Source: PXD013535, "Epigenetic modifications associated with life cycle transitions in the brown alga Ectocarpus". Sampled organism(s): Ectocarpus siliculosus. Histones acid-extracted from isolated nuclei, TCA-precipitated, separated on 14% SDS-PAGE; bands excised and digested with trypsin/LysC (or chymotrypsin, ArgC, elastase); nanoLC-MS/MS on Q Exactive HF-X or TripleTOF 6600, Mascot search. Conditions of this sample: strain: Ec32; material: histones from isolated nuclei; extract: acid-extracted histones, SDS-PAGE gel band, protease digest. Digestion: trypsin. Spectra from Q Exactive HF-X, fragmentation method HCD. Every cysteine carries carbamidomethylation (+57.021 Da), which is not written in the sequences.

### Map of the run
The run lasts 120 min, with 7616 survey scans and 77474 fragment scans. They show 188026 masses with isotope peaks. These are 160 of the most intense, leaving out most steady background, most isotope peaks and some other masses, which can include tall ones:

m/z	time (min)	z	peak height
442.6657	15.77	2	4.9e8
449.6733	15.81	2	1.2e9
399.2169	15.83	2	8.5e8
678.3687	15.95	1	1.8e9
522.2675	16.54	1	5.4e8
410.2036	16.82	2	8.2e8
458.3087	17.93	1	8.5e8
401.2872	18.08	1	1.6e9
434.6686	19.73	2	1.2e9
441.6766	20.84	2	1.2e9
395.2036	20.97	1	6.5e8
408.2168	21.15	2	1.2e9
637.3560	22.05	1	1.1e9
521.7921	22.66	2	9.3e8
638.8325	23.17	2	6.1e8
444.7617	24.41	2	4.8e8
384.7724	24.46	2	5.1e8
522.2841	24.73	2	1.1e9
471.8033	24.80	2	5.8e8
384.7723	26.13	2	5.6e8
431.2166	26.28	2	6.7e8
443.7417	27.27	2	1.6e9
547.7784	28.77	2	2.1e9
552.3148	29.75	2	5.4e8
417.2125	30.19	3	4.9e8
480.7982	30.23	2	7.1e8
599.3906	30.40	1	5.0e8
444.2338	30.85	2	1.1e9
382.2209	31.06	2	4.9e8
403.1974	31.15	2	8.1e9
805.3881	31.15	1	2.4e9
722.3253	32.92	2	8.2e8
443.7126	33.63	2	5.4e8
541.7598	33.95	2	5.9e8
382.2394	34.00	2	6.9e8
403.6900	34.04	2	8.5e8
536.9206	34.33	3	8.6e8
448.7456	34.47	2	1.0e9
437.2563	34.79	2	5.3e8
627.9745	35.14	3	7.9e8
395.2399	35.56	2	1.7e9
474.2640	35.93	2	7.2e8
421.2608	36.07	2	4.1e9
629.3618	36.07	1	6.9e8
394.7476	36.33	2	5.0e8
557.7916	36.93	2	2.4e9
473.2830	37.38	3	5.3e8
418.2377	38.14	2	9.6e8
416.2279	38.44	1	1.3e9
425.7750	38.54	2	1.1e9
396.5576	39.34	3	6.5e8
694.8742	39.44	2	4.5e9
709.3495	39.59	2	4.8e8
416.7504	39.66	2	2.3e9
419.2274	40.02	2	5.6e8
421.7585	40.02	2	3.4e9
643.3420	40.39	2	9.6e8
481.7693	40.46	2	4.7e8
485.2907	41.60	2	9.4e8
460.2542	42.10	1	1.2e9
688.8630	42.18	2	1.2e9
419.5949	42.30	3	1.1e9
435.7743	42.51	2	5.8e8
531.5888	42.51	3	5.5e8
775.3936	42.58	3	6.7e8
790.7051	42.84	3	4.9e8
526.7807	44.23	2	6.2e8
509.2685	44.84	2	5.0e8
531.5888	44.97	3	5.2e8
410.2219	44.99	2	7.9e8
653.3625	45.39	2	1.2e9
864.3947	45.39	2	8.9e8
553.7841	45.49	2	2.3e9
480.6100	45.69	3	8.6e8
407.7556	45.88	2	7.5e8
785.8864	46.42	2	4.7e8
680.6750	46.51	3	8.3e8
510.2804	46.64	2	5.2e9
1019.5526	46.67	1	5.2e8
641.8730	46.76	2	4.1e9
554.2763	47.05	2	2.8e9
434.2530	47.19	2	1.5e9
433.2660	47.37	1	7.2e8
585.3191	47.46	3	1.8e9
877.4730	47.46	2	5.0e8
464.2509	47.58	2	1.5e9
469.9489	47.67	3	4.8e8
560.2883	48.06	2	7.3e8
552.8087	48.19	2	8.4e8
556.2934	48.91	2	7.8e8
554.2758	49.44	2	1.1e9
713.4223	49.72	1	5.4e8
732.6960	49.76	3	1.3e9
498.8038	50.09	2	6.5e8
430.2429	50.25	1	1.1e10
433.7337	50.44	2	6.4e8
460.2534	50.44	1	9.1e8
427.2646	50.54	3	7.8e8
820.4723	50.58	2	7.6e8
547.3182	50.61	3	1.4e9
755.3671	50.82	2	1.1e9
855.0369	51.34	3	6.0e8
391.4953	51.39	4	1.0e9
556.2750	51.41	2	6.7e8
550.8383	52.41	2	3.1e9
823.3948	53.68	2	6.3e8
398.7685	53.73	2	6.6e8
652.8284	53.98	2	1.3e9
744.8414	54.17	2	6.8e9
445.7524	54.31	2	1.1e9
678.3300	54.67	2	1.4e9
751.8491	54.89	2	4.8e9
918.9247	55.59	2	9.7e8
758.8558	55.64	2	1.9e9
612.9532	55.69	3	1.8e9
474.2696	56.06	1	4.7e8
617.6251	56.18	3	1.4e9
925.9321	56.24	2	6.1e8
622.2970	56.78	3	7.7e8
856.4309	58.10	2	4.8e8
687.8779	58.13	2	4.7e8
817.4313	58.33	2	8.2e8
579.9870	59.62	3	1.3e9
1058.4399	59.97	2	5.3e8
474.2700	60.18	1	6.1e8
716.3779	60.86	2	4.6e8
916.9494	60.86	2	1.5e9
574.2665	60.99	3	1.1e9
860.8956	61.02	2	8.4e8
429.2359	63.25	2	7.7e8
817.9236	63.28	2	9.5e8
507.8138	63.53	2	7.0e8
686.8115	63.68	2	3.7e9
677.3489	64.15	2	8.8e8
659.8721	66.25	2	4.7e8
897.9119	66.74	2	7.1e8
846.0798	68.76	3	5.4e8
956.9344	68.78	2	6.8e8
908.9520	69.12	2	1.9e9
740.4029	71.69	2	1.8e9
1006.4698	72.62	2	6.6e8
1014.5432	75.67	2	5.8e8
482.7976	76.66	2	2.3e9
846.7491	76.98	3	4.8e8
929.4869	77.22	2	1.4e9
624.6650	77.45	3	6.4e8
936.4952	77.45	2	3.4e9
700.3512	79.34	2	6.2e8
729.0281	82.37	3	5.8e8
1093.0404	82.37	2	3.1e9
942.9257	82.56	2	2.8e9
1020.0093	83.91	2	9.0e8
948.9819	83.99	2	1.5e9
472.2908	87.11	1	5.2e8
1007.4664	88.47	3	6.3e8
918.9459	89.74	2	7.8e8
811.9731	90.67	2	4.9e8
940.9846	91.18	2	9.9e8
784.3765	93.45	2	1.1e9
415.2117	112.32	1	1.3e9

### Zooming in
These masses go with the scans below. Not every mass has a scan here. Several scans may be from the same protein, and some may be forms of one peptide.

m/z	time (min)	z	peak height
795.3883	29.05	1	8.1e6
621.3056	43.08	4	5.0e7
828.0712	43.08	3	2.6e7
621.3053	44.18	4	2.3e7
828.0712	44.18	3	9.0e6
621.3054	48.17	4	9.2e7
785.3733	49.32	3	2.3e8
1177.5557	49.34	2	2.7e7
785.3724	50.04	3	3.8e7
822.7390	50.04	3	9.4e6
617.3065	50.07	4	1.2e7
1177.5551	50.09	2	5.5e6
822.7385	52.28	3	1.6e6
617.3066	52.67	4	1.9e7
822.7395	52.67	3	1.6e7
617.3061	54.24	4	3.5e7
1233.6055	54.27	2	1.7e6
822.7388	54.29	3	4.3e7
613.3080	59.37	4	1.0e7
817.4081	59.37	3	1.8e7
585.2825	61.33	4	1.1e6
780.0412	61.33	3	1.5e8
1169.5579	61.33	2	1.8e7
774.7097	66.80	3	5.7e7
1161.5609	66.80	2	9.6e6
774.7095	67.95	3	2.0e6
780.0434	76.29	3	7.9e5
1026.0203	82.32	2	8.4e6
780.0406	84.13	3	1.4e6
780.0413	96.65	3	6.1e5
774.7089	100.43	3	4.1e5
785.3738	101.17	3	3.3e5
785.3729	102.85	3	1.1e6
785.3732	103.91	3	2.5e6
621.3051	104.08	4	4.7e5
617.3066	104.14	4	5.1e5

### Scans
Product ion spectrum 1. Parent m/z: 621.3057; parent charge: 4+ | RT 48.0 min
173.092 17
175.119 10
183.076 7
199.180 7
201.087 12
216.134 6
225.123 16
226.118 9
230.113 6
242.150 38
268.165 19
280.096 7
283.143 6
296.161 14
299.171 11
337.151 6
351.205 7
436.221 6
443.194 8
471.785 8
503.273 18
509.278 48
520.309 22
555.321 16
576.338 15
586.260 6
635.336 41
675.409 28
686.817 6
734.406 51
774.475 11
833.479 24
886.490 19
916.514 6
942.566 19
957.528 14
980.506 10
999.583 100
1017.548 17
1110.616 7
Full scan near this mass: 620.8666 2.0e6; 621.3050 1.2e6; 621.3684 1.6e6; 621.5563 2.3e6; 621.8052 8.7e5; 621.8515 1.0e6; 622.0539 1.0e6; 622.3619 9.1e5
ID: EALM[Oxidation]TTVHAMTATQM[Oxidation]VVDGTSKK, 55% or EALMTTVHAM[Oxidation]TATQM[Oxidation]VVDGTSKK, 25% or EALM[Oxidation]TTVHAM[Oxidation]TATQMVVDGTSKK, 10%
Peak labels (first sequence): 173.092 a2, 183.076 b2-H2O, 201.087 b2, 296.161 b3-H2O, 443.194 b4-H2O, 520.309 y5, 635.336 y6, 734.406 y7, 833.479 y8, 916.514 y9-CH4SO, 980.506 y9
Probable co-eluting peptide: IQGPAVVTAGSIK, 2+, precursor 620.87. Ions: 242.150 b2, 299.171 b3, 576.338 y6, 774.475 y8, 942.566 y10, 999.583 y11

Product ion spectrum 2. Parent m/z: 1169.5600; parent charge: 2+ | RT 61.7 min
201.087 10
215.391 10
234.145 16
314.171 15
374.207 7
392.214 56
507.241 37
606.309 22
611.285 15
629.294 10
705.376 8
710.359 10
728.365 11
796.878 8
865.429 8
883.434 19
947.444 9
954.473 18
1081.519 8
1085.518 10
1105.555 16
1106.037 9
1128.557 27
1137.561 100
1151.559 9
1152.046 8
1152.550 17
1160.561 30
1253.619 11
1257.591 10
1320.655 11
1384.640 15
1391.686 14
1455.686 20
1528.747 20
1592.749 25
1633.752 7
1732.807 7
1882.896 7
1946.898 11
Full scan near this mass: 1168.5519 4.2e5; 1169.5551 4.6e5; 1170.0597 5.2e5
ID: EALMTTVHAMTATQM[Oxidation]VVDGTSK, 99%
Peak labels: 201.087 b2, 234.145 y2, 314.171 b3, 374.207 y4-H2O, 392.214 y4, 507.241 y5, 606.309 y6, 629.294 b12²⁺, 705.376 y7, 728.365 b7-H2O, 796.878 y15²⁺, 865.429 b8-H2O, 883.434 b8, 947.444 y18²⁺, 954.473 b9, 1081.519 y10, 1085.518 b10, 1137.561 precursor-CH4SO²⁺, 1152.550 y11, 1160.561 precursor-H2O²⁺, 1253.619 y12, 1257.591 b12, 1320.655 y13-CH4SO, 1384.640 y13, 1391.686 y14-CH4SO, 1455.686 y14, 1528.747 y15-CH4SO, 1592.749 y15, 1633.752 b15, 1732.807 b16, 1882.896 b18-CH4SO, 1946.898 b18

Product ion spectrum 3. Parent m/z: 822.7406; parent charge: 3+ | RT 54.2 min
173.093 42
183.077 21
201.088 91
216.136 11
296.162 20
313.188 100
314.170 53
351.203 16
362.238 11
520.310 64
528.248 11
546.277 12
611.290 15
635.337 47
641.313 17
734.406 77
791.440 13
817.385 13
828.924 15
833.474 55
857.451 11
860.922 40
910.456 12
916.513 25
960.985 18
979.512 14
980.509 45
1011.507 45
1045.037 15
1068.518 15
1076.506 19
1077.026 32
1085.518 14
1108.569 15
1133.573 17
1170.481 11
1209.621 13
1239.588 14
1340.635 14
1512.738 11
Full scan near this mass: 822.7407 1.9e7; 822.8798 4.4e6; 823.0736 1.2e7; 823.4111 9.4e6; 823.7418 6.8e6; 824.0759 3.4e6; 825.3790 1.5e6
Compared with scan 2, this peptide measures about 128.09 Da heavier. The peaks in common include that scan's b2, b3 and b10. Shifted by that mass: that scan's y2 to 362.238 (y3 here), y4 to 520.310 (y5 here), y5 to 635.337 (y6 here), y6 to 734.406 (y7 here), y7 to 833.474 (y8 here).
ID: EALMTTVHAMTATQM[Oxidation]VVDGTSKK, 99%
Peak labels: 173.093 a2, 183.077 b2-H2O, 201.088 b2, 216.136 int(SK), 296.162 b3-H2O, 314.170 b3, 362.238 y3, 520.310 y5, 528.248 b5-H2O, 546.277 y10-NH3²⁺, 635.337 y6, 734.406 y7, 828.924 y16-CH4SO²⁺, 833.474 y8, 860.922 y16²⁺, 910.456 y17²⁺, 916.513 y9-CH4SO, 960.985 y18²⁺, 979.512 y19-CH4SO²⁺, 980.509 y9, 1011.507 y19²⁺, 1068.518 y20-NH3²⁺, 1077.026 y20²⁺, 1085.518 b10, 1108.569 y10, 1133.573 y21²⁺, 1209.621 y11, 1239.588 b12-H2O, 1340.635 b13-H2O, 1512.738 y14

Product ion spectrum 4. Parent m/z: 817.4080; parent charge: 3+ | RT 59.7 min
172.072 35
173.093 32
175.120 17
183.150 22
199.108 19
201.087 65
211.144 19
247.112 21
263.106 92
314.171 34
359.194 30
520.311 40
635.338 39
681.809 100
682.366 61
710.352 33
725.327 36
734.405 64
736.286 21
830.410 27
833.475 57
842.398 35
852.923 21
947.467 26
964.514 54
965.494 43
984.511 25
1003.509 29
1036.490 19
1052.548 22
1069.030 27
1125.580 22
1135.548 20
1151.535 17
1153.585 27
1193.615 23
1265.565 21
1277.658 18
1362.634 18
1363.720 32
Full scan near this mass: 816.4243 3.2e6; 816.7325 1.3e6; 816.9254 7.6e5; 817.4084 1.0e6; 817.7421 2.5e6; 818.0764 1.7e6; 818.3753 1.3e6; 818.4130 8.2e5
Against scan 3, the neutral mass is about 16.00 Da lighter. Shared peaks include that scan's b2, b3, y5, y6, y7 and y8. Shifted by that mass, divided by the ion's charge: that scan's y9 to 964.514, y11 to 1193.615, y16²⁺ to 852.923, y19²⁺ to 1003.509, y20²⁺ to 1069.030.
ID: EALMTTVHAMTATQMVVDGTSKK, 90%
Peak labels: 173.093 a2, 201.087 b2, 314.171 b3, 359.194 y7-NH3²⁺, 520.311 y5, 635.338 y6, 734.405 y7, 833.475 y8, 852.923 y16²⁺, 964.514 y9, 1003.509 y19²⁺, 1036.490 b20-NH3²⁺, 1069.030 y20²⁺, 1125.580 y21²⁺, 1193.615 y11

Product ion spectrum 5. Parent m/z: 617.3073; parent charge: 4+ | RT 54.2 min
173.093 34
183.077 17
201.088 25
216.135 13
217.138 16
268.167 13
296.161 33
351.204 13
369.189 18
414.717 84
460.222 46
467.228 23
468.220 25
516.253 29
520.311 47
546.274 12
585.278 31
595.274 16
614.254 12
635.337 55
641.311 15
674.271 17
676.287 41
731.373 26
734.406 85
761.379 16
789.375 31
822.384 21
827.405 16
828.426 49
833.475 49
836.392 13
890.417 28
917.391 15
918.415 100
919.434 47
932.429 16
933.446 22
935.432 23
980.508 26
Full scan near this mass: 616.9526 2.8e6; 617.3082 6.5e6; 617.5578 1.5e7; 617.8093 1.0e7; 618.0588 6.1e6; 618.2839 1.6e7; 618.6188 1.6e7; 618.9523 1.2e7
The same neutral mass as scan 3, at another charge and at about the same time. The peaks in common include scan 3's b2, y5, y6, y7, y8 and y9.
ID: EALMTTVHAMTATQM[Oxidation]VVDGTSKK, 70% or EALMTTVHAM[Oxidation]TATQMVVDGTSKK, 15% or EALM[Oxidation]TTVHAMTATQMVVDGTSKK, 5%
Peak labels (first sequence): 173.093 a2, 183.077 b2-H2O, 201.088 b2, 296.161 b3-H2O, 520.311 y5, 546.274 y10-NH3²⁺, 635.337 y6, 734.406 y7, 833.475 y8, 980.508 y9

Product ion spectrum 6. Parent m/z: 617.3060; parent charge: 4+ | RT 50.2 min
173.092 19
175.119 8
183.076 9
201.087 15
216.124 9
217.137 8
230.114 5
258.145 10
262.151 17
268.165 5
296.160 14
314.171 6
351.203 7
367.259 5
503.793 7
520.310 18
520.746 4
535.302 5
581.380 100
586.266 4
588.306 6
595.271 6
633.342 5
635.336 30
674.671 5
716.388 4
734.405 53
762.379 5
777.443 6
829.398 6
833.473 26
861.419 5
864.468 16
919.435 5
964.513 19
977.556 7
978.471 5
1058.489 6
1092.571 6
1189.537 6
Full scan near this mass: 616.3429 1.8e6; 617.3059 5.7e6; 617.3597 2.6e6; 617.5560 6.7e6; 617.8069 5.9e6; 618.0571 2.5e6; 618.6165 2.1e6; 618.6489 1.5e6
The same neutral mass as scan 3, at another charge, but 4 min earlier. A modification may sit on another residue here, which would move the fragments between the two sites. Recurring here: that scan's b2, b3, y5, y6, y7 and y8.
ID: EALMTTVHAM[Oxidation]TATQMVVDGTSKK, 60% or EALM[Oxidation]TTVHAMTATQMVVDGTSKK, 30%
Peak labels (first sequence): 173.092 a2, 183.076 b2-H2O, 201.087 b2, 230.114 int(TQ), 296.160 b3-H2O, 314.171 b3, 520.310 y5, 588.306 y11-H2O²⁺, 635.336 y6, 674.671 y19³⁺, 716.388 y7-H2O, 734.405 y7, 833.473 y8, 964.513 y9, 1092.571 y10

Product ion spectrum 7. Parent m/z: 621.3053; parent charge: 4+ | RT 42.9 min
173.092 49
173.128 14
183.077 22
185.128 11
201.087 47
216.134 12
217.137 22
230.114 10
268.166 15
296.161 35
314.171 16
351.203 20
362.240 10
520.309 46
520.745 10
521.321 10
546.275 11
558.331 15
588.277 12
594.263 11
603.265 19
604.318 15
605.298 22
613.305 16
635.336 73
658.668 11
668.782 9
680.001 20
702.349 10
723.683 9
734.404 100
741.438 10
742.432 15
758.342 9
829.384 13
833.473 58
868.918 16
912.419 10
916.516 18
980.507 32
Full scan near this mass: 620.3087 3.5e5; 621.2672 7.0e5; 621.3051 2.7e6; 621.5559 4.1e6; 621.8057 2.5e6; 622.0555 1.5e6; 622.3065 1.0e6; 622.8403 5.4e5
Compared with scan 3, the neutral mass is about 15.99 Da heavier. Recurring here: scan 3's b2, b3, y3, y5, y6, y7, y8 and y9. Moved by the same mass, divided by the ion's charge: scan 3's y16²⁺ to 868.918.
ID: EALMTTVHAM[Oxidation]TATQM[Oxidation]VVDGTSKK, 85%
Peak labels: 173.092 a2, 183.077 b2-H2O, 185.128 int(AL), 201.087 b2, 216.134 int(SK), 230.114 int(TQ), 296.161 b3-H2O, 314.171 b3, 362.240 y3, 520.309 y5, 546.275 y10-NH3²⁺, 635.336 y6, 680.001 y19³⁺, 723.683 y20³⁺, 734.404 y7, 833.473 y8, 868.918 y16²⁺, 916.516 y9-CH4SO, 980.507 y9

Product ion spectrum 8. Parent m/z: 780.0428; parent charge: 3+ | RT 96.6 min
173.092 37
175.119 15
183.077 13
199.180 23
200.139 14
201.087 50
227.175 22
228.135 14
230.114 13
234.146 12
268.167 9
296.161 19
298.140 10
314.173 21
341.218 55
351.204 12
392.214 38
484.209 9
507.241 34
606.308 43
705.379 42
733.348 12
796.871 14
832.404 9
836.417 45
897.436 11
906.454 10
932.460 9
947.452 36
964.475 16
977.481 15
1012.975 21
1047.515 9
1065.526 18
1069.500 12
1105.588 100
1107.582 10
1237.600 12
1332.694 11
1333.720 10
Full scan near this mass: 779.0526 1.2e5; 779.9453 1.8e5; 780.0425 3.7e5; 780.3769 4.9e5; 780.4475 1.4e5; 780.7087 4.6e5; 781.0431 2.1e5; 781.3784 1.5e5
The same neutral mass as scan 2, at another charge, but 35 min later. A modification may sit on another residue here, which would move the fragments between the two sites. The peaks in common include that scan's b3, y2, y4, y5, y6, y7, y15²⁺ and y18²⁺.
ID: EALMTTVHAM[Oxidation]TATQMVVDGTSK, 99%
Peak labels: 173.092 a2, 183.077 b2-H2O, 201.087 b2, 230.114 int(TQ), 234.146 y2, 296.161 b3-H2O, 314.173 b3, 392.214 y4, 507.241 y5, 606.308 y6, 705.379 y7, 796.871 y15²⁺, 836.417 y8, 947.452 y18²⁺, 964.475 y9, 1012.975 y19²⁺, 1047.515 y10-H2O, 1065.526 y10, 1237.600 y12

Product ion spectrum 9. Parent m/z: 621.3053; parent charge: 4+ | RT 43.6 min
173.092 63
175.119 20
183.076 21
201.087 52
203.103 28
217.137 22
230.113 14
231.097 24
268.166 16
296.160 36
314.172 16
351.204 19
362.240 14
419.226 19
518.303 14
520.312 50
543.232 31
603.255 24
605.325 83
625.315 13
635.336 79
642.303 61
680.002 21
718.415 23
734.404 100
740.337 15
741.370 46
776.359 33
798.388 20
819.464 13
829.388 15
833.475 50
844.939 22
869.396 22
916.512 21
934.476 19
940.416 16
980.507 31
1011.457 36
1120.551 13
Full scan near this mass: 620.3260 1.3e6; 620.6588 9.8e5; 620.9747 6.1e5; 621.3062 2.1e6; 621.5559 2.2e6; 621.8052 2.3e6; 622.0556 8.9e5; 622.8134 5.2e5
Same precursor as scan 7. The peaks in common include scan 7's b3, y3, y5, y6, y7, y8, y9 and y19³⁺.
ID: EALMTTVHAM[Oxidation]TATQM[Oxidation]VVDGTSKK, 70% or EALM[Oxidation]TTVHAMTATQM[Oxidation]VVDGTSKK, 15%
Peak labels (first sequence): 173.092 a2, 183.076 b2-H2O, 201.087 b2, 203.103 int(TT), 230.113 int(TQ), 296.160 b3-H2O, 314.172 b3, 362.240 y3, 520.312 y5, 635.336 y6, 680.002 y19³⁺, 734.404 y7, 833.475 y8, 916.512 y9-CH4SO, 980.507 y9

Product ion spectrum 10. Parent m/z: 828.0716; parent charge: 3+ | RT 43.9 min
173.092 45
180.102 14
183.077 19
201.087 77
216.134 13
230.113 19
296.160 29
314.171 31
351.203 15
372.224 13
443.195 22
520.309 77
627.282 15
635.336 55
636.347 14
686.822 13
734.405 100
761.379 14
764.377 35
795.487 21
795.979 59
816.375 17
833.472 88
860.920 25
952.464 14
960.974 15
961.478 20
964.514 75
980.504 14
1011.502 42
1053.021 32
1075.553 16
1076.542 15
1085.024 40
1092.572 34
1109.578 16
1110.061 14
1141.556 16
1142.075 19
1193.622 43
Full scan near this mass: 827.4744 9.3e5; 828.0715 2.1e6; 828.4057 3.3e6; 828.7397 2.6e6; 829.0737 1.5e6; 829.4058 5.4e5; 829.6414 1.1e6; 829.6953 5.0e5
Same neutral mass as scan 7, in a different charge state. A modification may sit on another residue here, which would move the fragments between the two sites. The peaks in common include that scan's b2, b3, y5, y6, y7 and y8.
ID: EALM[Oxidation]TTVHAM[Oxidation]TATQMVVDGTSKK, 99%
Peak labels: 173.092 a2, 183.077 b2-H2O, 201.087 b2, 216.134 int(SK), 230.113 int(TQ), 296.160 b3-H2O, 314.171 b3, 443.195 b4-H2O, 520.309 y5, 635.336 y6, 686.822 b13-H2O²⁺, 734.405 y7, 761.379 y21³⁺, 833.472 y8, 860.920 y16²⁺, 952.464 b9-H2O, 960.974 y18²⁺, 961.478 y18²⁺ isotope, 964.514 y9, 1011.502 y19²⁺, 1053.021 y20-CH4SO²⁺, 1075.553 y10-NH3, 1085.024 y20²⁺, 1092.572 y10, 1141.556 y21²⁺, 1193.622 y11

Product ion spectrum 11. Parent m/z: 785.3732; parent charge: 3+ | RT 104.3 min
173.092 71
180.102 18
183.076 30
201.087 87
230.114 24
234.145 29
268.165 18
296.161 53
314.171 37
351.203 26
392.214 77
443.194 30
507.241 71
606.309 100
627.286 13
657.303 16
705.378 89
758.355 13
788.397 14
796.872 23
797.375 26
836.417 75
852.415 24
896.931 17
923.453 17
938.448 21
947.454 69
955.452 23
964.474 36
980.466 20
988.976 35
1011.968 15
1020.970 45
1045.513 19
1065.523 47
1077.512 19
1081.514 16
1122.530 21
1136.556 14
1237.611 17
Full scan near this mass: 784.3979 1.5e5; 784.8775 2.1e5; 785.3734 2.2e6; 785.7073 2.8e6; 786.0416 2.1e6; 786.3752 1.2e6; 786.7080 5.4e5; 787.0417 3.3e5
Relative to scan 8, the neutral mass is about 15.99 Da heavier. Recurring here: that scan's y6, y7, y8, y9, y10, y12, y15²⁺ and y18²⁺. Moved by the same mass, divided by the ion's charge: scan 8's y19²⁺ to 1020.970.
ID: EALM[Oxidation]TTVHAM[Oxidation]TATQMVVDGTSK, 99%
Peak labels: 173.092 a2, 183.076 b2-H2O, 201.087 b2, 230.114 int(TQ), 234.145 y2, 296.161 b3-H2O, 314.171 b3, 392.214 y4, 443.194 b4-H2O, 507.241 y5, 606.309 y6, 705.378 y7, 796.872 y15²⁺, 797.375 y15²⁺ isotope, 836.417 y8, 896.931 y17²⁺, 938.448 y18-H2O²⁺, 947.454 y18²⁺, 964.474 y9, 988.976 y19-CH4SO²⁺, 1011.968 y19-H2O²⁺, 1020.970 y19²⁺, 1045.513 y20-CH4SO²⁺, 1065.523 y10, 1077.512 y20²⁺, 1136.556 y11, 1237.611 y12

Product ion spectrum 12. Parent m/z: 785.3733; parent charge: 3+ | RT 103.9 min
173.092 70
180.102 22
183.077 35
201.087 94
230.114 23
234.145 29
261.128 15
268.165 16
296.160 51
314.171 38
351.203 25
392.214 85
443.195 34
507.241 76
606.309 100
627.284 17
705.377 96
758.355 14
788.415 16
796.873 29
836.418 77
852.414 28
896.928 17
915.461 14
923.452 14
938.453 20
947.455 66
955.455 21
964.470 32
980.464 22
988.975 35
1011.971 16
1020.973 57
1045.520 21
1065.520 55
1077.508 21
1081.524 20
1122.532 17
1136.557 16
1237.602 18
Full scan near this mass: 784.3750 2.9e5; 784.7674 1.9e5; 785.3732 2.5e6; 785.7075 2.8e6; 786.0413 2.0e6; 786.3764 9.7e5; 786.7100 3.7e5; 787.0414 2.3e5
The same precursor as scan 11 and at about the same time. Shared peaks include that scan's y10, y11, y12, y15²⁺, y17²⁺, y18²⁺, y19²⁺ and y20²⁺.
ID: EALM[Oxidation]TTVHAM[Oxidation]TATQMVVDGTSK, 99%
Peak labels: 173.092 a2, 183.077 b2-H2O, 201.087 b2, 230.114 int(TQ), 234.145 y2, 261.128 int(LM[Oxidation]), 296.160 b3-H2O, 314.171 b3, 392.214 y4, 443.195 b4-H2O, 507.241 y5, 606.309 y6, 705.377 y7, 796.873 y15²⁺, 836.418 y8, 896.928 y17²⁺, 915.461 y18-CH4SO²⁺, 938.453 y18-H2O²⁺, 947.455 y18²⁺, 964.470 y9, 988.975 y19-CH4SO²⁺, 1011.971 y19-H2O²⁺, 1020.973 y19²⁺, 1045.520 y20-CH4SO²⁺, 1065.520 y10, 1077.508 y20²⁺, 1136.557 y11, 1237.602 y12

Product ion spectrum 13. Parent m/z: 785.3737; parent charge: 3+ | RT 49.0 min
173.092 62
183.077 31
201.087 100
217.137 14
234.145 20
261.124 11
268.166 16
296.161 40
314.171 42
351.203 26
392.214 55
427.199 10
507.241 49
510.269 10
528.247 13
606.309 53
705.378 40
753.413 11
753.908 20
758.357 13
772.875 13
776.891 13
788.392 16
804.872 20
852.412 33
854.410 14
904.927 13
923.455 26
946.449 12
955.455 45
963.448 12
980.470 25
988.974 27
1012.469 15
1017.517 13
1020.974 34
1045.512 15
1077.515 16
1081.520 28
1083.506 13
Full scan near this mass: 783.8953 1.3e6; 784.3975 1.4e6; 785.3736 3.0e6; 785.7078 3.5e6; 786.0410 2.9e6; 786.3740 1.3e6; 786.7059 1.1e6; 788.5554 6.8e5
The same precursor as scan 12, but 55 min earlier. A modification may sit on another residue here, which would move the fragments between the two sites. The peaks in common include scan 12's b3, y2, y4, y5, y6, y7, y19²⁺ and y20²⁺.
ID: EALMTTVHAM[Oxidation]TATQM[Oxidation]VVDGTSK, 99%
Peak labels: 173.092 a2, 183.077 b2-H2O, 201.087 b2, 234.145 y2, 296.161 b3-H2O, 314.171 b3, 392.214 y4, 427.199 b4-H2O, 507.241 y5, 528.247 b5-H2O, 606.309 y6, 705.378 y7, 772.875 y15-CH4SO²⁺, 804.872 y15²⁺, 852.412 y8, 854.410 y16²⁺, 904.927 y17²⁺, 923.455 y18-CH4SO²⁺, 946.449 y18-H2O²⁺, 955.455 y18²⁺, 963.448 y9-NH3, 980.470 y9, 988.974 y19-CH4SO²⁺, 1012.469 y19-NH3²⁺, 1017.517 y10-CH4SO, 1020.974 y19²⁺, 1045.512 y20-CH4SO²⁺, 1077.515 y20²⁺, 1081.520 y10, 1083.506 b10-H2O

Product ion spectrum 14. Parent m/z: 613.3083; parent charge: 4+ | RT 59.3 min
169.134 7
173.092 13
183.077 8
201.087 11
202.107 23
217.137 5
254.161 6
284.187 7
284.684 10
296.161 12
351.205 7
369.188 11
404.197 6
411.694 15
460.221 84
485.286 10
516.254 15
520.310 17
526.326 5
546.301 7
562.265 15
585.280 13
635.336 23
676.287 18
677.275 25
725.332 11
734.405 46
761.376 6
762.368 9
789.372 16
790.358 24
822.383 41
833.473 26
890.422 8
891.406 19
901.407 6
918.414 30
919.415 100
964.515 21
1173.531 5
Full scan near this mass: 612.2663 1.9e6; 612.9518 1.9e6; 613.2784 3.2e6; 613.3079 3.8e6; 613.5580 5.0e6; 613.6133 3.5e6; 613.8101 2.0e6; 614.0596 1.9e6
The same neutral mass as scan 4, in a different charge state and at about the same time. Recurring here: that scan's b2, y5, y6, y7, y8 and y9.
ID: EALMTTVHAMTATQMVVDGTSKK, 90%
Peak labels: 173.092 a2, 183.077 b2-H2O, 201.087 b2, 296.161 b3-H2O, 460.221 int(TQMV), 520.310 y5, 635.336 y6, 734.405 y7, 833.473 y8, 964.515 y9

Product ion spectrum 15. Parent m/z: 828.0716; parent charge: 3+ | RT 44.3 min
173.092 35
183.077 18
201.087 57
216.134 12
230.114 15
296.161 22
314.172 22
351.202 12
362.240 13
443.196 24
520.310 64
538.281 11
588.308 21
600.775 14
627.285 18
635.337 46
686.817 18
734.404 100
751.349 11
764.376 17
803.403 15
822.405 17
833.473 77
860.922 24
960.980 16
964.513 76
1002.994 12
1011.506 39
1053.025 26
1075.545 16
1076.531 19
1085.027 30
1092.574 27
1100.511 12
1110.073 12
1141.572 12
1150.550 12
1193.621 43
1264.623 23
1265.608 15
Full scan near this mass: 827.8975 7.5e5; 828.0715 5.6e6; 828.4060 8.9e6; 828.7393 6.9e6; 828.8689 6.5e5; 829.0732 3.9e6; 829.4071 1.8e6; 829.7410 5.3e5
The same precursor as scan 10 and at about the same time. The peaks in common include that scan's y9, y10, y11, y16²⁺, y18²⁺, y19²⁺, y20²⁺ and y21²⁺.
ID: EALM[Oxidation]TTVHAM[Oxidation]TATQMVVDGTSKK, 99%
Peak labels: 173.092 a2, 183.077 b2-H2O, 201.087 b2, 216.134 int(SK), 230.114 int(TQ), 296.161 b3-H2O, 314.172 b3, 362.240 y3, 443.196 b4-H2O, 520.310 y5, 538.281 y10-NH3²⁺, 588.308 y11-H2O²⁺, 600.775 b11-H2O²⁺, 635.337 y6, 686.817 b13-H2O²⁺, 734.404 y7, 833.473 y8, 860.922 y16²⁺, 960.980 y18²⁺, 964.513 y9, 1002.994 y19-NH3²⁺, 1011.506 y19²⁺, 1053.025 y20-CH4SO²⁺, 1075.545 y10-NH3, 1085.027 y20²⁺, 1092.574 y10, 1141.572 y21²⁺, 1193.621 y11

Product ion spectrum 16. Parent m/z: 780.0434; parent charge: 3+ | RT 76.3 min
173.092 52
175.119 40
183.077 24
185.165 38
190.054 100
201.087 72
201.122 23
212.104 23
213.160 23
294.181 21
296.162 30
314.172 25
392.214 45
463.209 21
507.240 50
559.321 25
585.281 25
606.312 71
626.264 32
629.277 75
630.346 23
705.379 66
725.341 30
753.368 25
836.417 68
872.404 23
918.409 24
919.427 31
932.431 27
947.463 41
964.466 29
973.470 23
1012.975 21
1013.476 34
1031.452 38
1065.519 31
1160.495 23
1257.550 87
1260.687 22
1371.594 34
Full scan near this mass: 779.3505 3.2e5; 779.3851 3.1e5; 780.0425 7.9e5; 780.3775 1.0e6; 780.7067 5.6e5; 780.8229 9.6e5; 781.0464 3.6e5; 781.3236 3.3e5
The same precursor as scan 8, but 20 min earlier. Shared peaks include that scan's y5, y6, y7, y8, y9, y10, y18²⁺ and y19²⁺.
ID: EALMTTVHAM[Oxidation]TATQMVVDGTSK, 85%
Peak labels: 173.092 a2, 183.077 b2-H2O, 201.087 b2, 201.122 int(TV), 296.162 b3-H2O, 314.172 b3, 392.214 y4, 507.240 y5, 606.312 y6, 705.379 y7, 836.417 y8, 947.463 y18²⁺, 964.466 y9, 1012.975 y19²⁺, 1013.476 y19²⁺ isotope, 1065.519 y10

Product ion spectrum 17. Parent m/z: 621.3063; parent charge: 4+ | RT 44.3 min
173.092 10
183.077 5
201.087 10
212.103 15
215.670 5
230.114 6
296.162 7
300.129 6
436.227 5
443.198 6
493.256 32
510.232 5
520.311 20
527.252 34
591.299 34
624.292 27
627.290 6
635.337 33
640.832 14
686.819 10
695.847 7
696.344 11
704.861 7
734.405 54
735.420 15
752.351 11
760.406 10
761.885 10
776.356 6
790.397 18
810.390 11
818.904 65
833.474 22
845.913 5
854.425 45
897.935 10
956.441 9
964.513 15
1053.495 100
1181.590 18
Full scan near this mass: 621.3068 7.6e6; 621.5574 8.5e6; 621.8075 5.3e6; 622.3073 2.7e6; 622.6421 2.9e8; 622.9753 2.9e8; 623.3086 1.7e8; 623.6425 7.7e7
Same neutral mass as scan 10, in a different charge state and at about the same time. The peaks in common include scan 10's b2, y5, y6, y7, y8 and y9.
ID: EALM[Oxidation]TTVHAM[Oxidation]TATQMVVDGTSKK, 65% or EALM[Oxidation]TTVHAMTATQM[Oxidation]VVDGTSKK, 20%
Peak labels (first sequence): 173.092 a2, 183.077 b2-H2O, 201.087 b2, 296.162 b3-H2O, 443.198 b4-H2O, 520.311 y5, 635.337 y6, 686.819 b13-H2O²⁺, 734.405 y7, 833.474 y8, 964.513 y9

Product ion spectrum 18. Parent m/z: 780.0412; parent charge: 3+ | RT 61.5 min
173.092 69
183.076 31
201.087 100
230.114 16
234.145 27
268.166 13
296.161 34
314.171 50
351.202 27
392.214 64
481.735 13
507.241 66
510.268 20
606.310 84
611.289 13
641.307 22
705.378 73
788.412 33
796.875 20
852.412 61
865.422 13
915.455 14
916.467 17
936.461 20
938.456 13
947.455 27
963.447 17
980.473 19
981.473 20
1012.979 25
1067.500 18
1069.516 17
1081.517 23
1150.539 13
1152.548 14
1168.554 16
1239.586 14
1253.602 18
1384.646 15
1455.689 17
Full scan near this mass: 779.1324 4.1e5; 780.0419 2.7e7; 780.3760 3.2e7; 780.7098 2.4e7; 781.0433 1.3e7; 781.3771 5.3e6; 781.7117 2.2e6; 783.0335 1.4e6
The same neutral mass as scan 2, in a different charge state and at about the same time. The peaks in common include scan 2's y7, y10, y11, y12, y13, y14, y15²⁺ and y18²⁺.
ID: EALMTTVHAMTATQM[Oxidation]VVDGTSK, 99%
Peak labels: 173.092 a2, 183.076 b2-H2O, 201.087 b2, 230.114 int(TQ), 234.145 y2, 296.161 b3-H2O, 314.171 b3, 392.214 y4, 481.735 y9-H2O²⁺, 507.241 y5, 606.310 y6, 705.378 y7, 788.412 y8-CH4SO, 796.875 y15²⁺, 852.412 y8, 865.422 b8-H2O, 915.455 y18-CH4SO²⁺, 936.461 b9-H2O, 938.456 y18-H2O²⁺, 947.455 y18²⁺, 963.447 y9-NH3, 980.473 y9, 981.473 y9 isotope, 1012.979 y19²⁺, 1067.500 b10-H2O, 1069.516 y20²⁺, 1081.517 y10, 1152.548 y11, 1168.554 b11-H2O, 1239.586 b12-H2O, 1253.602 y12, 1384.646 y13, 1455.689 y14

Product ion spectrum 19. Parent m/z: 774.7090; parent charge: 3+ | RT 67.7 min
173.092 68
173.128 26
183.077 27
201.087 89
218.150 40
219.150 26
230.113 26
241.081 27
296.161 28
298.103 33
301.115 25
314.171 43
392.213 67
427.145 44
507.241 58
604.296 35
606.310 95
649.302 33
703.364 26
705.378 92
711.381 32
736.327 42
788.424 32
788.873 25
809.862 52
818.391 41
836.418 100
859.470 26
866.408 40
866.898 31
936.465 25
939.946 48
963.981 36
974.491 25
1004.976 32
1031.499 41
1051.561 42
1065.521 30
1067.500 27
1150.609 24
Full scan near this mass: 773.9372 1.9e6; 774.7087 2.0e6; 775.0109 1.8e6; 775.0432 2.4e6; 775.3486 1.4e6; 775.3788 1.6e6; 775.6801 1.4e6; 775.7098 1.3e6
Relative to scan 18, this peptide measures about 16.00 Da lighter. The peaks in common include that scan's b2, b3, y4, y5, y6 and y7. Shifted by that mass, divided by the ion's charge: that scan's y8 to 836.418, y10 to 1065.521, y15²⁺ to 788.873, y19²⁺ to 1004.976.
ID: EALMTTVHAMTATQMVVDGTSK, 90%
Peak labels: 173.092 a2, 183.077 b2-H2O, 201.087 b2, 230.113 int(TQ), 296.161 b3-H2O, 314.171 b3, 392.213 y4, 507.241 y5, 606.310 y6, 705.378 y7, 788.873 y15²⁺, 836.418 y8, 936.465 b9-H2O, 1004.976 y19²⁺, 1065.521 y10, 1067.500 b10-H2O

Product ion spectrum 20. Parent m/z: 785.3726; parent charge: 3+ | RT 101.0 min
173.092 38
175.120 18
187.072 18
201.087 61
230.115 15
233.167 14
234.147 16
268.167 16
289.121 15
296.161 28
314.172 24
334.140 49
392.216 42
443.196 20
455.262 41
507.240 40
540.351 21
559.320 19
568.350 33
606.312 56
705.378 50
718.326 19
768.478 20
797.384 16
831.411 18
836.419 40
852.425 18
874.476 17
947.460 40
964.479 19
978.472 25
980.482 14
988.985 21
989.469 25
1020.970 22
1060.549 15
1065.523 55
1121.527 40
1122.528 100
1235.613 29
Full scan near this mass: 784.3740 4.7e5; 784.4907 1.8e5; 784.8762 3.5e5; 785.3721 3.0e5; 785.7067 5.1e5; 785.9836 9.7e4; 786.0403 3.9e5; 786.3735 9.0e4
The same precursor as scan 11, but 3 min earlier. Shared peaks include scan 11's y5, y6, y7, y8, y9, y10, y18²⁺ and y19²⁺.
ID: EALM[Oxidation]TTVHAM[Oxidation]TATQMVVDGTSK, 99%
Peak labels: 173.092 a2, 201.087 b2, 230.115 int(TQ), 234.147 y2, 296.161 b3-H2O, 314.172 b3, 392.216 y4, 443.196 b4-H2O, 507.240 y5, 606.312 y6, 705.378 y7, 836.419 y8, 947.460 y18²⁺, 964.479 y9, 1020.970 y19²⁺, 1065.523 y10

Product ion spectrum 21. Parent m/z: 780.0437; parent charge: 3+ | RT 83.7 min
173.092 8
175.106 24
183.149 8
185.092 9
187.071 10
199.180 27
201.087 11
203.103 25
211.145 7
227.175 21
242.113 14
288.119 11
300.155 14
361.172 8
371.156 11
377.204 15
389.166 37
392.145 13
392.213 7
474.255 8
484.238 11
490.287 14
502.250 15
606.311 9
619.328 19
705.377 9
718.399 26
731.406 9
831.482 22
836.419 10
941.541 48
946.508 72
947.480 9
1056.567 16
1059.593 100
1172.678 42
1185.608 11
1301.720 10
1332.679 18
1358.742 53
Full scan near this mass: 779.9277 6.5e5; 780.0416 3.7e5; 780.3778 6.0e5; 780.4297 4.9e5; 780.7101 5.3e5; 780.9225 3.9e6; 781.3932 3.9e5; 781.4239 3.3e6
ID: EALM[Oxidation]TTVHAMTATQMVVDGTSK, 35% or EALMTTVHAM[Oxidation]TATQMVVDGTSK, 20%
Peak labels (first sequence): 173.092 a2, 201.087 b2, 392.213 y4, 606.311 y6, 705.377 y7, 836.419 y8

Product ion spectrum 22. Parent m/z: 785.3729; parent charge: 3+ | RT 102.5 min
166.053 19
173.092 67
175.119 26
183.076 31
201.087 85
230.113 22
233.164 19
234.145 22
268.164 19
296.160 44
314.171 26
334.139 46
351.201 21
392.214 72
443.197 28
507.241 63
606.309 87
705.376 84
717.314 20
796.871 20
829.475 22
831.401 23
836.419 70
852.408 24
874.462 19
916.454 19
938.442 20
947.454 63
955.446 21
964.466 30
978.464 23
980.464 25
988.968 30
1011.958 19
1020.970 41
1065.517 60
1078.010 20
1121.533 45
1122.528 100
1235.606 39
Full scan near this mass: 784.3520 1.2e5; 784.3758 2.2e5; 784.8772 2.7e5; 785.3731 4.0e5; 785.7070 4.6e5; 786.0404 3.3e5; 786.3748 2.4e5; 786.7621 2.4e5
Same precursor as scan 11, but 2 min earlier. Shared peaks include scan 11's y5, y6, y7, y8, y10, y15²⁺, y18²⁺ and y19²⁺.
ID: EALM[Oxidation]TTVHAM[Oxidation]TATQMVVDGTSK, 98%
Peak labels: 173.092 a2, 183.076 b2-H2O, 201.087 b2, 230.113 int(TQ), 234.145 y2, 296.160 b3-H2O, 314.171 b3, 392.214 y4, 443.197 b4-H2O, 507.241 y5, 606.309 y6, 705.376 y7, 796.871 y15²⁺, 836.419 y8, 938.442 y18-H2O²⁺, 947.454 y18²⁺, 988.968 y19-CH4SO²⁺, 1011.958 y19-H2O²⁺, 1020.970 y19²⁺, 1065.517 y10

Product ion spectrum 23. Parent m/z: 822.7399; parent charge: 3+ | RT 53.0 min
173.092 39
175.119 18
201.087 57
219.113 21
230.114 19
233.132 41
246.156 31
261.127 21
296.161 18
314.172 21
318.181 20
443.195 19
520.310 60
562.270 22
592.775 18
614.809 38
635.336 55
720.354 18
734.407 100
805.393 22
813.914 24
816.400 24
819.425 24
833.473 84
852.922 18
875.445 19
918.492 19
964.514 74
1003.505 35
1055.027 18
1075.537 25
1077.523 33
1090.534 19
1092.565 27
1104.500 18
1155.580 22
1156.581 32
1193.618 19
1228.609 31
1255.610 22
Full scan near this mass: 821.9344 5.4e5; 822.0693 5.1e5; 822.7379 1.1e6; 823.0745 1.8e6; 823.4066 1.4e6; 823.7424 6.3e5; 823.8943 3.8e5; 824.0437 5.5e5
The same precursor as scan 3. A modification may sit on another residue here, which would move the fragments between the two sites. The peaks in common include scan 3's b2, b3, y5, y6, y7 and y8.
ID: EALM[Oxidation]TTVHAMTATQMVVDGTSKK, 99%
Peak labels: 173.092 a2, 201.087 b2, 230.114 int(TQ), 233.132 int(LM[Oxidation]-CO), 261.127 int(LM[Oxidation]), 296.161 b3-H2O, 314.172 b3, 443.195 b4-H2O, 520.310 y5, 592.775 b11-H2O²⁺, 635.336 y6, 734.407 y7, 833.473 y8, 852.922 y16²⁺, 964.514 y9, 1003.505 y19²⁺, 1075.537 y10-NH3, 1092.565 y10, 1193.618 y11

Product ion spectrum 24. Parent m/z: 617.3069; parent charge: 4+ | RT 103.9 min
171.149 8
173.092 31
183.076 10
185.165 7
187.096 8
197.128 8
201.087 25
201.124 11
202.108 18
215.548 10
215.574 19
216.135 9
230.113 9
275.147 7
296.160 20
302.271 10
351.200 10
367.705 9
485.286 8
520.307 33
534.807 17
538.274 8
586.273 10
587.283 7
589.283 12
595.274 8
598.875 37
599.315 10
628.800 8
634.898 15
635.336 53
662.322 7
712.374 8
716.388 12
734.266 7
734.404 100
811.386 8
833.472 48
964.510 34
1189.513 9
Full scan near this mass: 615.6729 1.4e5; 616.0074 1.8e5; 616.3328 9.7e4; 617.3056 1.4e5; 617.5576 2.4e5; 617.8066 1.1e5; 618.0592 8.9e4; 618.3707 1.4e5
Same neutral mass as scan 23, at another charge, but 51 min later. A modification may sit on another residue here, which would move the fragments between the two sites. Recurring here: that scan's b2, y5, y6, y7, y8 and y9.
ID: EALMTTVHAM[Oxidation]TATQMVVDGTSKK, 60% or EALM[Oxidation]TTVHAMTATQMVVDGTSKK, 30%
Peak labels (first sequence): 173.092 a2, 183.076 b2-H2O, 201.087 b2, 201.124 int(TV), 216.135 int(SK), 230.113 int(TQ), 296.160 b3-H2O, 367.705 y7²⁺, 520.307 y5, 538.274 y10-NH3²⁺, 635.336 y6, 716.388 y7-H2O, 734.404 y7, 833.472 y8, 964.510 y9

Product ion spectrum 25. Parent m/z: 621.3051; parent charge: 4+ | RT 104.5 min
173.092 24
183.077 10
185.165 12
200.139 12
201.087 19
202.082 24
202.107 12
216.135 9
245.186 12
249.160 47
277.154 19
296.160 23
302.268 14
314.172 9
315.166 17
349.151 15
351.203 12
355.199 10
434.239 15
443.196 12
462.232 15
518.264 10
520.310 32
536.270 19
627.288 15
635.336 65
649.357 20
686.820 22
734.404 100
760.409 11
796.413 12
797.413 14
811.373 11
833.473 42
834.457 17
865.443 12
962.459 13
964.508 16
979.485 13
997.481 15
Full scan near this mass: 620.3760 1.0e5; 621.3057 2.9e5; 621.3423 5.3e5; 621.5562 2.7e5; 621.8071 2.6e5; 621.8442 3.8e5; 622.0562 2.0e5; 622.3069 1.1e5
The same precursor as scan 7, but 62 min later. A modification may sit on another residue here, which would move the fragments between the two sites. Recurring here: scan 7's b2, b3, y5, y6, y7 and y8.
ID: EALM[Oxidation]TTVHAM[Oxidation]TATQMVVDGTSKK, 85%
Peak labels: 173.092 a2, 183.077 b2-H2O, 201.087 b2, 216.135 int(SK), 296.160 b3-H2O, 314.172 b3, 443.196 b4-H2O, 520.310 y5, 635.336 y6, 686.820 b13-H2O²⁺, 734.404 y7, 833.473 y8, 964.508 y9

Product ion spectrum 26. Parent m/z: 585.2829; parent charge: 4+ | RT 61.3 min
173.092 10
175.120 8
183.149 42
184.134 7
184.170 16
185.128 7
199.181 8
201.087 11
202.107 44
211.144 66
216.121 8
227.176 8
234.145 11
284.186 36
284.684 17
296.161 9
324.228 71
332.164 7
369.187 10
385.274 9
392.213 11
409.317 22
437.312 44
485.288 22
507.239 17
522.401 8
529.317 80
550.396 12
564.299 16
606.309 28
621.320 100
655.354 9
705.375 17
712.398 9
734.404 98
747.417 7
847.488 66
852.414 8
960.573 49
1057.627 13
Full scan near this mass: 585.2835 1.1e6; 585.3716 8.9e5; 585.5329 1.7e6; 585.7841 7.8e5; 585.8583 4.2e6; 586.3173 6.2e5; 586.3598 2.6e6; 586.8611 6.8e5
The same neutral mass as scan 18, in a different charge state and at about the same time. Recurring here: scan 18's b2, y2, y4, y5, y6, y7 and y8.
ID: EALMTTVHAMTATQM[Oxidation]VVDGTSK, 70% or EALMTTVHAM[Oxidation]TATQMVVDGTSK, 10% or EALM[Oxidation]TTVHAMTATQMVVDGTSK, 10%
Peak labels (first sequence): 173.092 a2, 201.087 b2, 234.145 y2, 296.161 b3-H2O, 392.213 y4, 507.239 y5, 606.309 y6, 705.375 y7, 852.414 y8
Probable co-eluting peptide: LPLLIGGATTSK, 2+, precursor 585.86. Ions: 211.144 b2, 324.228 b3, 437.312 b4, 550.396 b5, 564.299 y6, 621.320 y7, 734.404 y8, 847.488 y9, 960.573 y10, 1057.627 y11

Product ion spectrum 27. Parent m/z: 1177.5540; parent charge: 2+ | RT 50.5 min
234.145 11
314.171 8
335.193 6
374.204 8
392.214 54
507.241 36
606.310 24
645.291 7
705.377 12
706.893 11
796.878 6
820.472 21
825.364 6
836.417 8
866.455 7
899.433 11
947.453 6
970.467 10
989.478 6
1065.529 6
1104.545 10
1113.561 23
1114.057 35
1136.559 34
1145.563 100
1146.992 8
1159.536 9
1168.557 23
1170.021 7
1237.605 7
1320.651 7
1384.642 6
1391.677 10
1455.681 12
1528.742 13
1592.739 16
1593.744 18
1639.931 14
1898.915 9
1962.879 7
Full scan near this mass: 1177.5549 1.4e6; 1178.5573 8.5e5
Same neutral mass as scan 20, in a different charge state, but 50 min earlier. The peaks in common include that scan's y2, y4, y5, y6, y7, y8, y10 and y18²⁺.
ID: EALM[Oxidation]TTVHAM[Oxidation]TATQMVVDGTSK, 99%
Peak labels: 234.145 y2, 314.171 b3, 335.193 y3, 374.204 y4-H2O, 392.214 y4, 507.241 y5, 606.310 y6, 645.291 b12²⁺, 705.377 y7, 796.878 y15²⁺, 825.364 b15²⁺, 836.417 y8, 899.433 b8, 947.453 y18²⁺, 970.467 b9, 1065.529 y10, 1136.559 y11, 1145.563 precursor-CH4SO²⁺, 1168.557 precursor-H2O²⁺, 1237.605 y12, 1320.651 y13-CH4SO, 1384.642 y13, 1391.677 y14-CH4SO, 1455.681 y14, 1528.742 y15-CH4SO, 1592.739 y15, 1593.744 y15 isotope, 1962.879 b18

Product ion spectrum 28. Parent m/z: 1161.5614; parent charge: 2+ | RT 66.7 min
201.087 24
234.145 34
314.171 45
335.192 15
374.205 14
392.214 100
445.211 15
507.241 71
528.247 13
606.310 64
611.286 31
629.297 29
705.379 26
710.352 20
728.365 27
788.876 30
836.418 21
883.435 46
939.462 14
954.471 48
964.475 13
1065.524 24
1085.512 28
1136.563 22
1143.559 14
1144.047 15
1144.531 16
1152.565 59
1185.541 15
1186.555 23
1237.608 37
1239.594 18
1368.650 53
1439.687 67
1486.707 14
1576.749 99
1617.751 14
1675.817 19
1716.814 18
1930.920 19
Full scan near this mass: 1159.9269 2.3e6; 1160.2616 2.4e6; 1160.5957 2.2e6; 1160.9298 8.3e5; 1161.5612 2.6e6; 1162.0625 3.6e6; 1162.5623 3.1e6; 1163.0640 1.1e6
The same neutral mass as scan 19, at another charge. Shared peaks include that scan's b3, y4, y5, y6, y7, y8, y10 and y15²⁺.
ID: EALMTTVHAMTATQMVVDGTSK, 98%
Peak labels: 201.087 b2, 234.145 y2, 314.171 b3, 335.192 y3, 374.205 y4-H2O, 392.214 y4, 445.211 b4, 507.241 y5, 528.247 b5-H2O, 606.310 y6, 629.297 b12²⁺, 705.379 y7, 728.365 b7-H2O, 788.876 y15²⁺, 836.418 y8, 883.435 b8, 939.462 y18²⁺, 954.471 b9, 964.475 y9, 1065.524 y10, 1085.512 b10, 1136.563 y11, 1152.565 precursor-H2O²⁺, 1186.555 b11, 1237.608 y12, 1239.594 b12-H2O, 1368.650 y13, 1439.687 y14, 1486.707 b14, 1576.749 y15, 1617.751 b15, 1675.817 y16, 1716.814 b16, 1930.920 b18

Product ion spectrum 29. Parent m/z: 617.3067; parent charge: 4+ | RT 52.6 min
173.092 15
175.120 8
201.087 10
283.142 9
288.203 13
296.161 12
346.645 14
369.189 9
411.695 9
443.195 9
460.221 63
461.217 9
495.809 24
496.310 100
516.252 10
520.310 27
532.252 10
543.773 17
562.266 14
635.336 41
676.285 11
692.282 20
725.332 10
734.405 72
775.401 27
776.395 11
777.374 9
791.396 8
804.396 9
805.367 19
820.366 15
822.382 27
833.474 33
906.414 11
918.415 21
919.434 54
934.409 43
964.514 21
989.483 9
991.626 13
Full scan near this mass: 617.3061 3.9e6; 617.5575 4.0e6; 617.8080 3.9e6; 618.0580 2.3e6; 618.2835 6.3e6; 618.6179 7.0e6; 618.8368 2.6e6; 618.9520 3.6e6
The same neutral mass as scan 23, at another charge and at about the same time. Shared peaks include that scan's b2, y5, y6, y7, y8 and y9.
ID: EALM[Oxidation]TTVHAMTATQMVVDGTSKK, 70% or EALMTTVHAM[Oxidation]TATQMVVDGTSKK, 15%
Peak labels (first sequence): 173.092 a2, 201.087 b2, 296.161 b3-H2O, 443.195 b4-H2O, 460.221 int(TQMV), 520.310 y5, 635.336 y6, 734.405 y7, 833.474 y8, 964.514 y9

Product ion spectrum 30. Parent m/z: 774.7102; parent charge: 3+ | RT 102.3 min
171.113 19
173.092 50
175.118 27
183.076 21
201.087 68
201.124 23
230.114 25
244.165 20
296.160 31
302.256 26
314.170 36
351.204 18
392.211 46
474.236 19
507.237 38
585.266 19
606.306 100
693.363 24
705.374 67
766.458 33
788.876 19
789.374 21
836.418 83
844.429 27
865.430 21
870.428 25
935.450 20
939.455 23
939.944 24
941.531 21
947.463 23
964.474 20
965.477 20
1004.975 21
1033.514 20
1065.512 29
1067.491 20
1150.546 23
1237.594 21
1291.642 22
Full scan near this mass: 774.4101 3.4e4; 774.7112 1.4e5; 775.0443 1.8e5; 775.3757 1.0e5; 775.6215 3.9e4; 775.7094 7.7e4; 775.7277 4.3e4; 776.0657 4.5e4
Same neutral mass as scan 28, in a different charge state, but 36 min later. Shared peaks include that scan's y6, y7, y8, y9, y10, y12, y15²⁺ and y18²⁺.
ID: EALMTTVHAMTATQMVVDGTSK, 99%
Peak labels: 173.092 a2, 183.076 b2-H2O, 201.087 b2, 201.124 int(TV), 230.114 int(TQ), 296.160 b3-H2O, 314.170 b3, 392.211 y4, 507.237 y5, 606.306 y6, 705.374 y7, 788.876 y15²⁺, 789.374 y15²⁺ isotope, 836.418 y8, 865.430 b8-H2O, 939.455 y18²⁺, 964.474 y9, 965.477 y9 isotope, 1004.975 y19²⁺, 1065.512 y10, 1067.491 b10-H2O, 1237.594 y12

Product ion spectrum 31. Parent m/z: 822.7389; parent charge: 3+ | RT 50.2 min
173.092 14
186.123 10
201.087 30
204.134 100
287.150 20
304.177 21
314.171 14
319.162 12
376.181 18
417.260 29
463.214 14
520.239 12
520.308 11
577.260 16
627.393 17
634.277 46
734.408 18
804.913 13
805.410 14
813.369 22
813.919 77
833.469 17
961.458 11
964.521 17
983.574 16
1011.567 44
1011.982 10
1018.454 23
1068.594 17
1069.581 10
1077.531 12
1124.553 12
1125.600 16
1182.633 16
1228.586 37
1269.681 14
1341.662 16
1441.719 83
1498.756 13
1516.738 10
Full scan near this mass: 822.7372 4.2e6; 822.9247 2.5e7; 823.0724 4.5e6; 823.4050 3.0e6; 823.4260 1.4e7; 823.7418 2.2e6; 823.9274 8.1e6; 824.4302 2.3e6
The same precursor as scan 23, but 3 min earlier. Shared peaks include that scan's b2, b3, y5, y7, y8 and y9.
ID: EALM[Oxidation]TTVHAMTATQMVVDGTSKK, 55% or EALMTTVHAM[Oxidation]TATQMVVDGTSKK, 30%
Peak labels (first sequence): 173.092 a2, 201.087 b2, 314.171 b3, 520.308 y5, 734.408 y7, 833.469 y8, 964.521 y9, 1124.553 y21-H2O²⁺
Probable co-eluting peptide: FRIPLGGGGGVGGGSGDGK, 2+, precursor 822.93. Ions: 204.134 y2, 304.177 b2, 319.162 y3, 376.181 y4, 417.260 b3, 463.214 y5, 520.239 y6, 577.260 y7, 627.393 b5, 634.277 y8, 1011.567 b11, 1018.454 y14, 1068.594 b12, 1182.633 b14, 1228.586 y16, 1441.719 b17

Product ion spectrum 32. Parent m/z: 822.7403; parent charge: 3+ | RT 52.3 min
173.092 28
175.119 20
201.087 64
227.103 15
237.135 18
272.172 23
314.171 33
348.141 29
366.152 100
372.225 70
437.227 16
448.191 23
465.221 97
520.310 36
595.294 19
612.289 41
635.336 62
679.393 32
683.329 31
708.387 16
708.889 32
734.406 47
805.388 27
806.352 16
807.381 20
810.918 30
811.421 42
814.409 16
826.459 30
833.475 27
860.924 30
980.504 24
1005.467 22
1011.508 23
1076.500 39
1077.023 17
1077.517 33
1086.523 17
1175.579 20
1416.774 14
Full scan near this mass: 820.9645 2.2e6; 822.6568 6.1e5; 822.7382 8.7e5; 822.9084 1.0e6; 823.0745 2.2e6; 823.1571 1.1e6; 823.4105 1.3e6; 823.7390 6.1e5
The same precursor as scan 3, but 2 min earlier. Shared peaks include that scan's y5, y6, y7, y8, y9, y16²⁺, y19²⁺ and y20²⁺.
ID: EALMTTVHAMTATQM[Oxidation]VVDGTSKK, 80% or EALMTTVHAM[Oxidation]TATQMVVDGTSKK, 5%
Peak labels (first sequence): 173.092 a2, 201.087 b2, 314.171 b3, 520.310 y5, 635.336 y6, 734.406 y7, 833.475 y8, 860.924 y16²⁺, 980.504 y9, 1011.508 y19²⁺, 1077.023 y20²⁺, 1077.517 y20²⁺ isotope

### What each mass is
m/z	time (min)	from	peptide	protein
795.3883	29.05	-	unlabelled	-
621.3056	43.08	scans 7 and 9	EALMTTVHAM[Oxidation]TATQM[Oxidation]VVDGTSKK	GAP
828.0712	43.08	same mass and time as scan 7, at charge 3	EALMTTVHAM[Oxidation]TATQM[Oxidation]VVDGTSKK	GAP
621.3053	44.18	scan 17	EALM[Oxidation]TTVHAM[Oxidation]TATQMVVDGTSKK (site uncertain)	GAP
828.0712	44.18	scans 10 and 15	EALM[Oxidation]TTVHAM[Oxidation]TATQMVVDGTSKK	GAP
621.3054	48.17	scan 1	EALM[Oxidation]TTVHAMTATQM[Oxidation]VVDGTSKK (site uncertain)	GAP
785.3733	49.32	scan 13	EALMTTVHAM[Oxidation]TATQM[Oxidation]VVDGTSK	GAP
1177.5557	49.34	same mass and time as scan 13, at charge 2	EALMTTVHAM[Oxidation]TATQM[Oxidation]VVDGTSK	GAP
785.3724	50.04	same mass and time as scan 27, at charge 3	EALM[Oxidation]TTVHAM[Oxidation]TATQMVVDGTSK	GAP
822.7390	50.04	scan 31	EALM[Oxidation]TTVHAMTATQMVVDGTSKK (site uncertain)	GAP
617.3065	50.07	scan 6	EALMTTVHAM[Oxidation]TATQMVVDGTSKK (site uncertain)	GAP
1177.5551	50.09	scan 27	EALM[Oxidation]TTVHAM[Oxidation]TATQMVVDGTSK	GAP
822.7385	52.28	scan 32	EALMTTVHAMTATQM[Oxidation]VVDGTSKK (site uncertain)	GAP
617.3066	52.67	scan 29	EALM[Oxidation]TTVHAMTATQMVVDGTSKK (site uncertain)	GAP
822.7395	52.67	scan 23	EALM[Oxidation]TTVHAMTATQMVVDGTSKK	GAP
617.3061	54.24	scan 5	EALMTTVHAMTATQM[Oxidation]VVDGTSKK (site uncertain)	GAP
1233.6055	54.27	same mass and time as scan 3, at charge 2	EALMTTVHAMTATQM[Oxidation]VVDGTSKK	GAP
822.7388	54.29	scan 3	EALMTTVHAMTATQM[Oxidation]VVDGTSKK	GAP
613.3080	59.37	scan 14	EALMTTVHAMTATQMVVDGTSKK	GAP
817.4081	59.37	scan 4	EALMTTVHAMTATQMVVDGTSKK	GAP
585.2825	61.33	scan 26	EALMTTVHAMTATQM[Oxidation]VVDGTSK (site uncertain)	GAP
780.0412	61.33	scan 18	EALMTTVHAMTATQM[Oxidation]VVDGTSK	GAP
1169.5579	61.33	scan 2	EALMTTVHAMTATQM[Oxidation]VVDGTSK	GAP
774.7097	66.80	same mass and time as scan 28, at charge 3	EALMTTVHAMTATQMVVDGTSK	GAP
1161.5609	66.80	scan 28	EALMTTVHAMTATQMVVDGTSK	GAP
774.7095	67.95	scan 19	EALMTTVHAMTATQMVVDGTSK	GAP
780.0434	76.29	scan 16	EALMTTVHAM[Oxidation]TATQMVVDGTSK	GAP
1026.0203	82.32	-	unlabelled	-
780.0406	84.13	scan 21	EALM[Oxidation]TTVHAMTATQMVVDGTSK (only a guess)	GAP, if the peptide is right
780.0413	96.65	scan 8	EALMTTVHAM[Oxidation]TATQMVVDGTSK	GAP
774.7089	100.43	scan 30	EALMTTVHAMTATQMVVDGTSK	GAP
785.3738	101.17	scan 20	EALM[Oxidation]TTVHAM[Oxidation]TATQMVVDGTSK	GAP
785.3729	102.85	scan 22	EALM[Oxidation]TTVHAM[Oxidation]TATQMVVDGTSK	GAP
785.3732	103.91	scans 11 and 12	EALM[Oxidation]TTVHAM[Oxidation]TATQMVVDGTSK	GAP
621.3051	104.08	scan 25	EALM[Oxidation]TTVHAM[Oxidation]TATQMVVDGTSKK	GAP
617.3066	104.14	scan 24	EALMTTVHAM[Oxidation]TATQMVVDGTSKK (site uncertain)	GAP

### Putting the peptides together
- Scans 1, 2, 3, 4, 5, 6, 7, 8, 9, 10, 11, 12, 13, 14, 15, 16, 17, 18, 19, 20, 22, 23, 24, 25, 26, 27, 28, 29, 30, 31 and 32: 2 peptides of Glyceraldehyde-3-phosphate dehydrogenase (GAP, D7FSU9). These scans cover residues 214-236 of its 385 residues. Scan 21 may belong here too.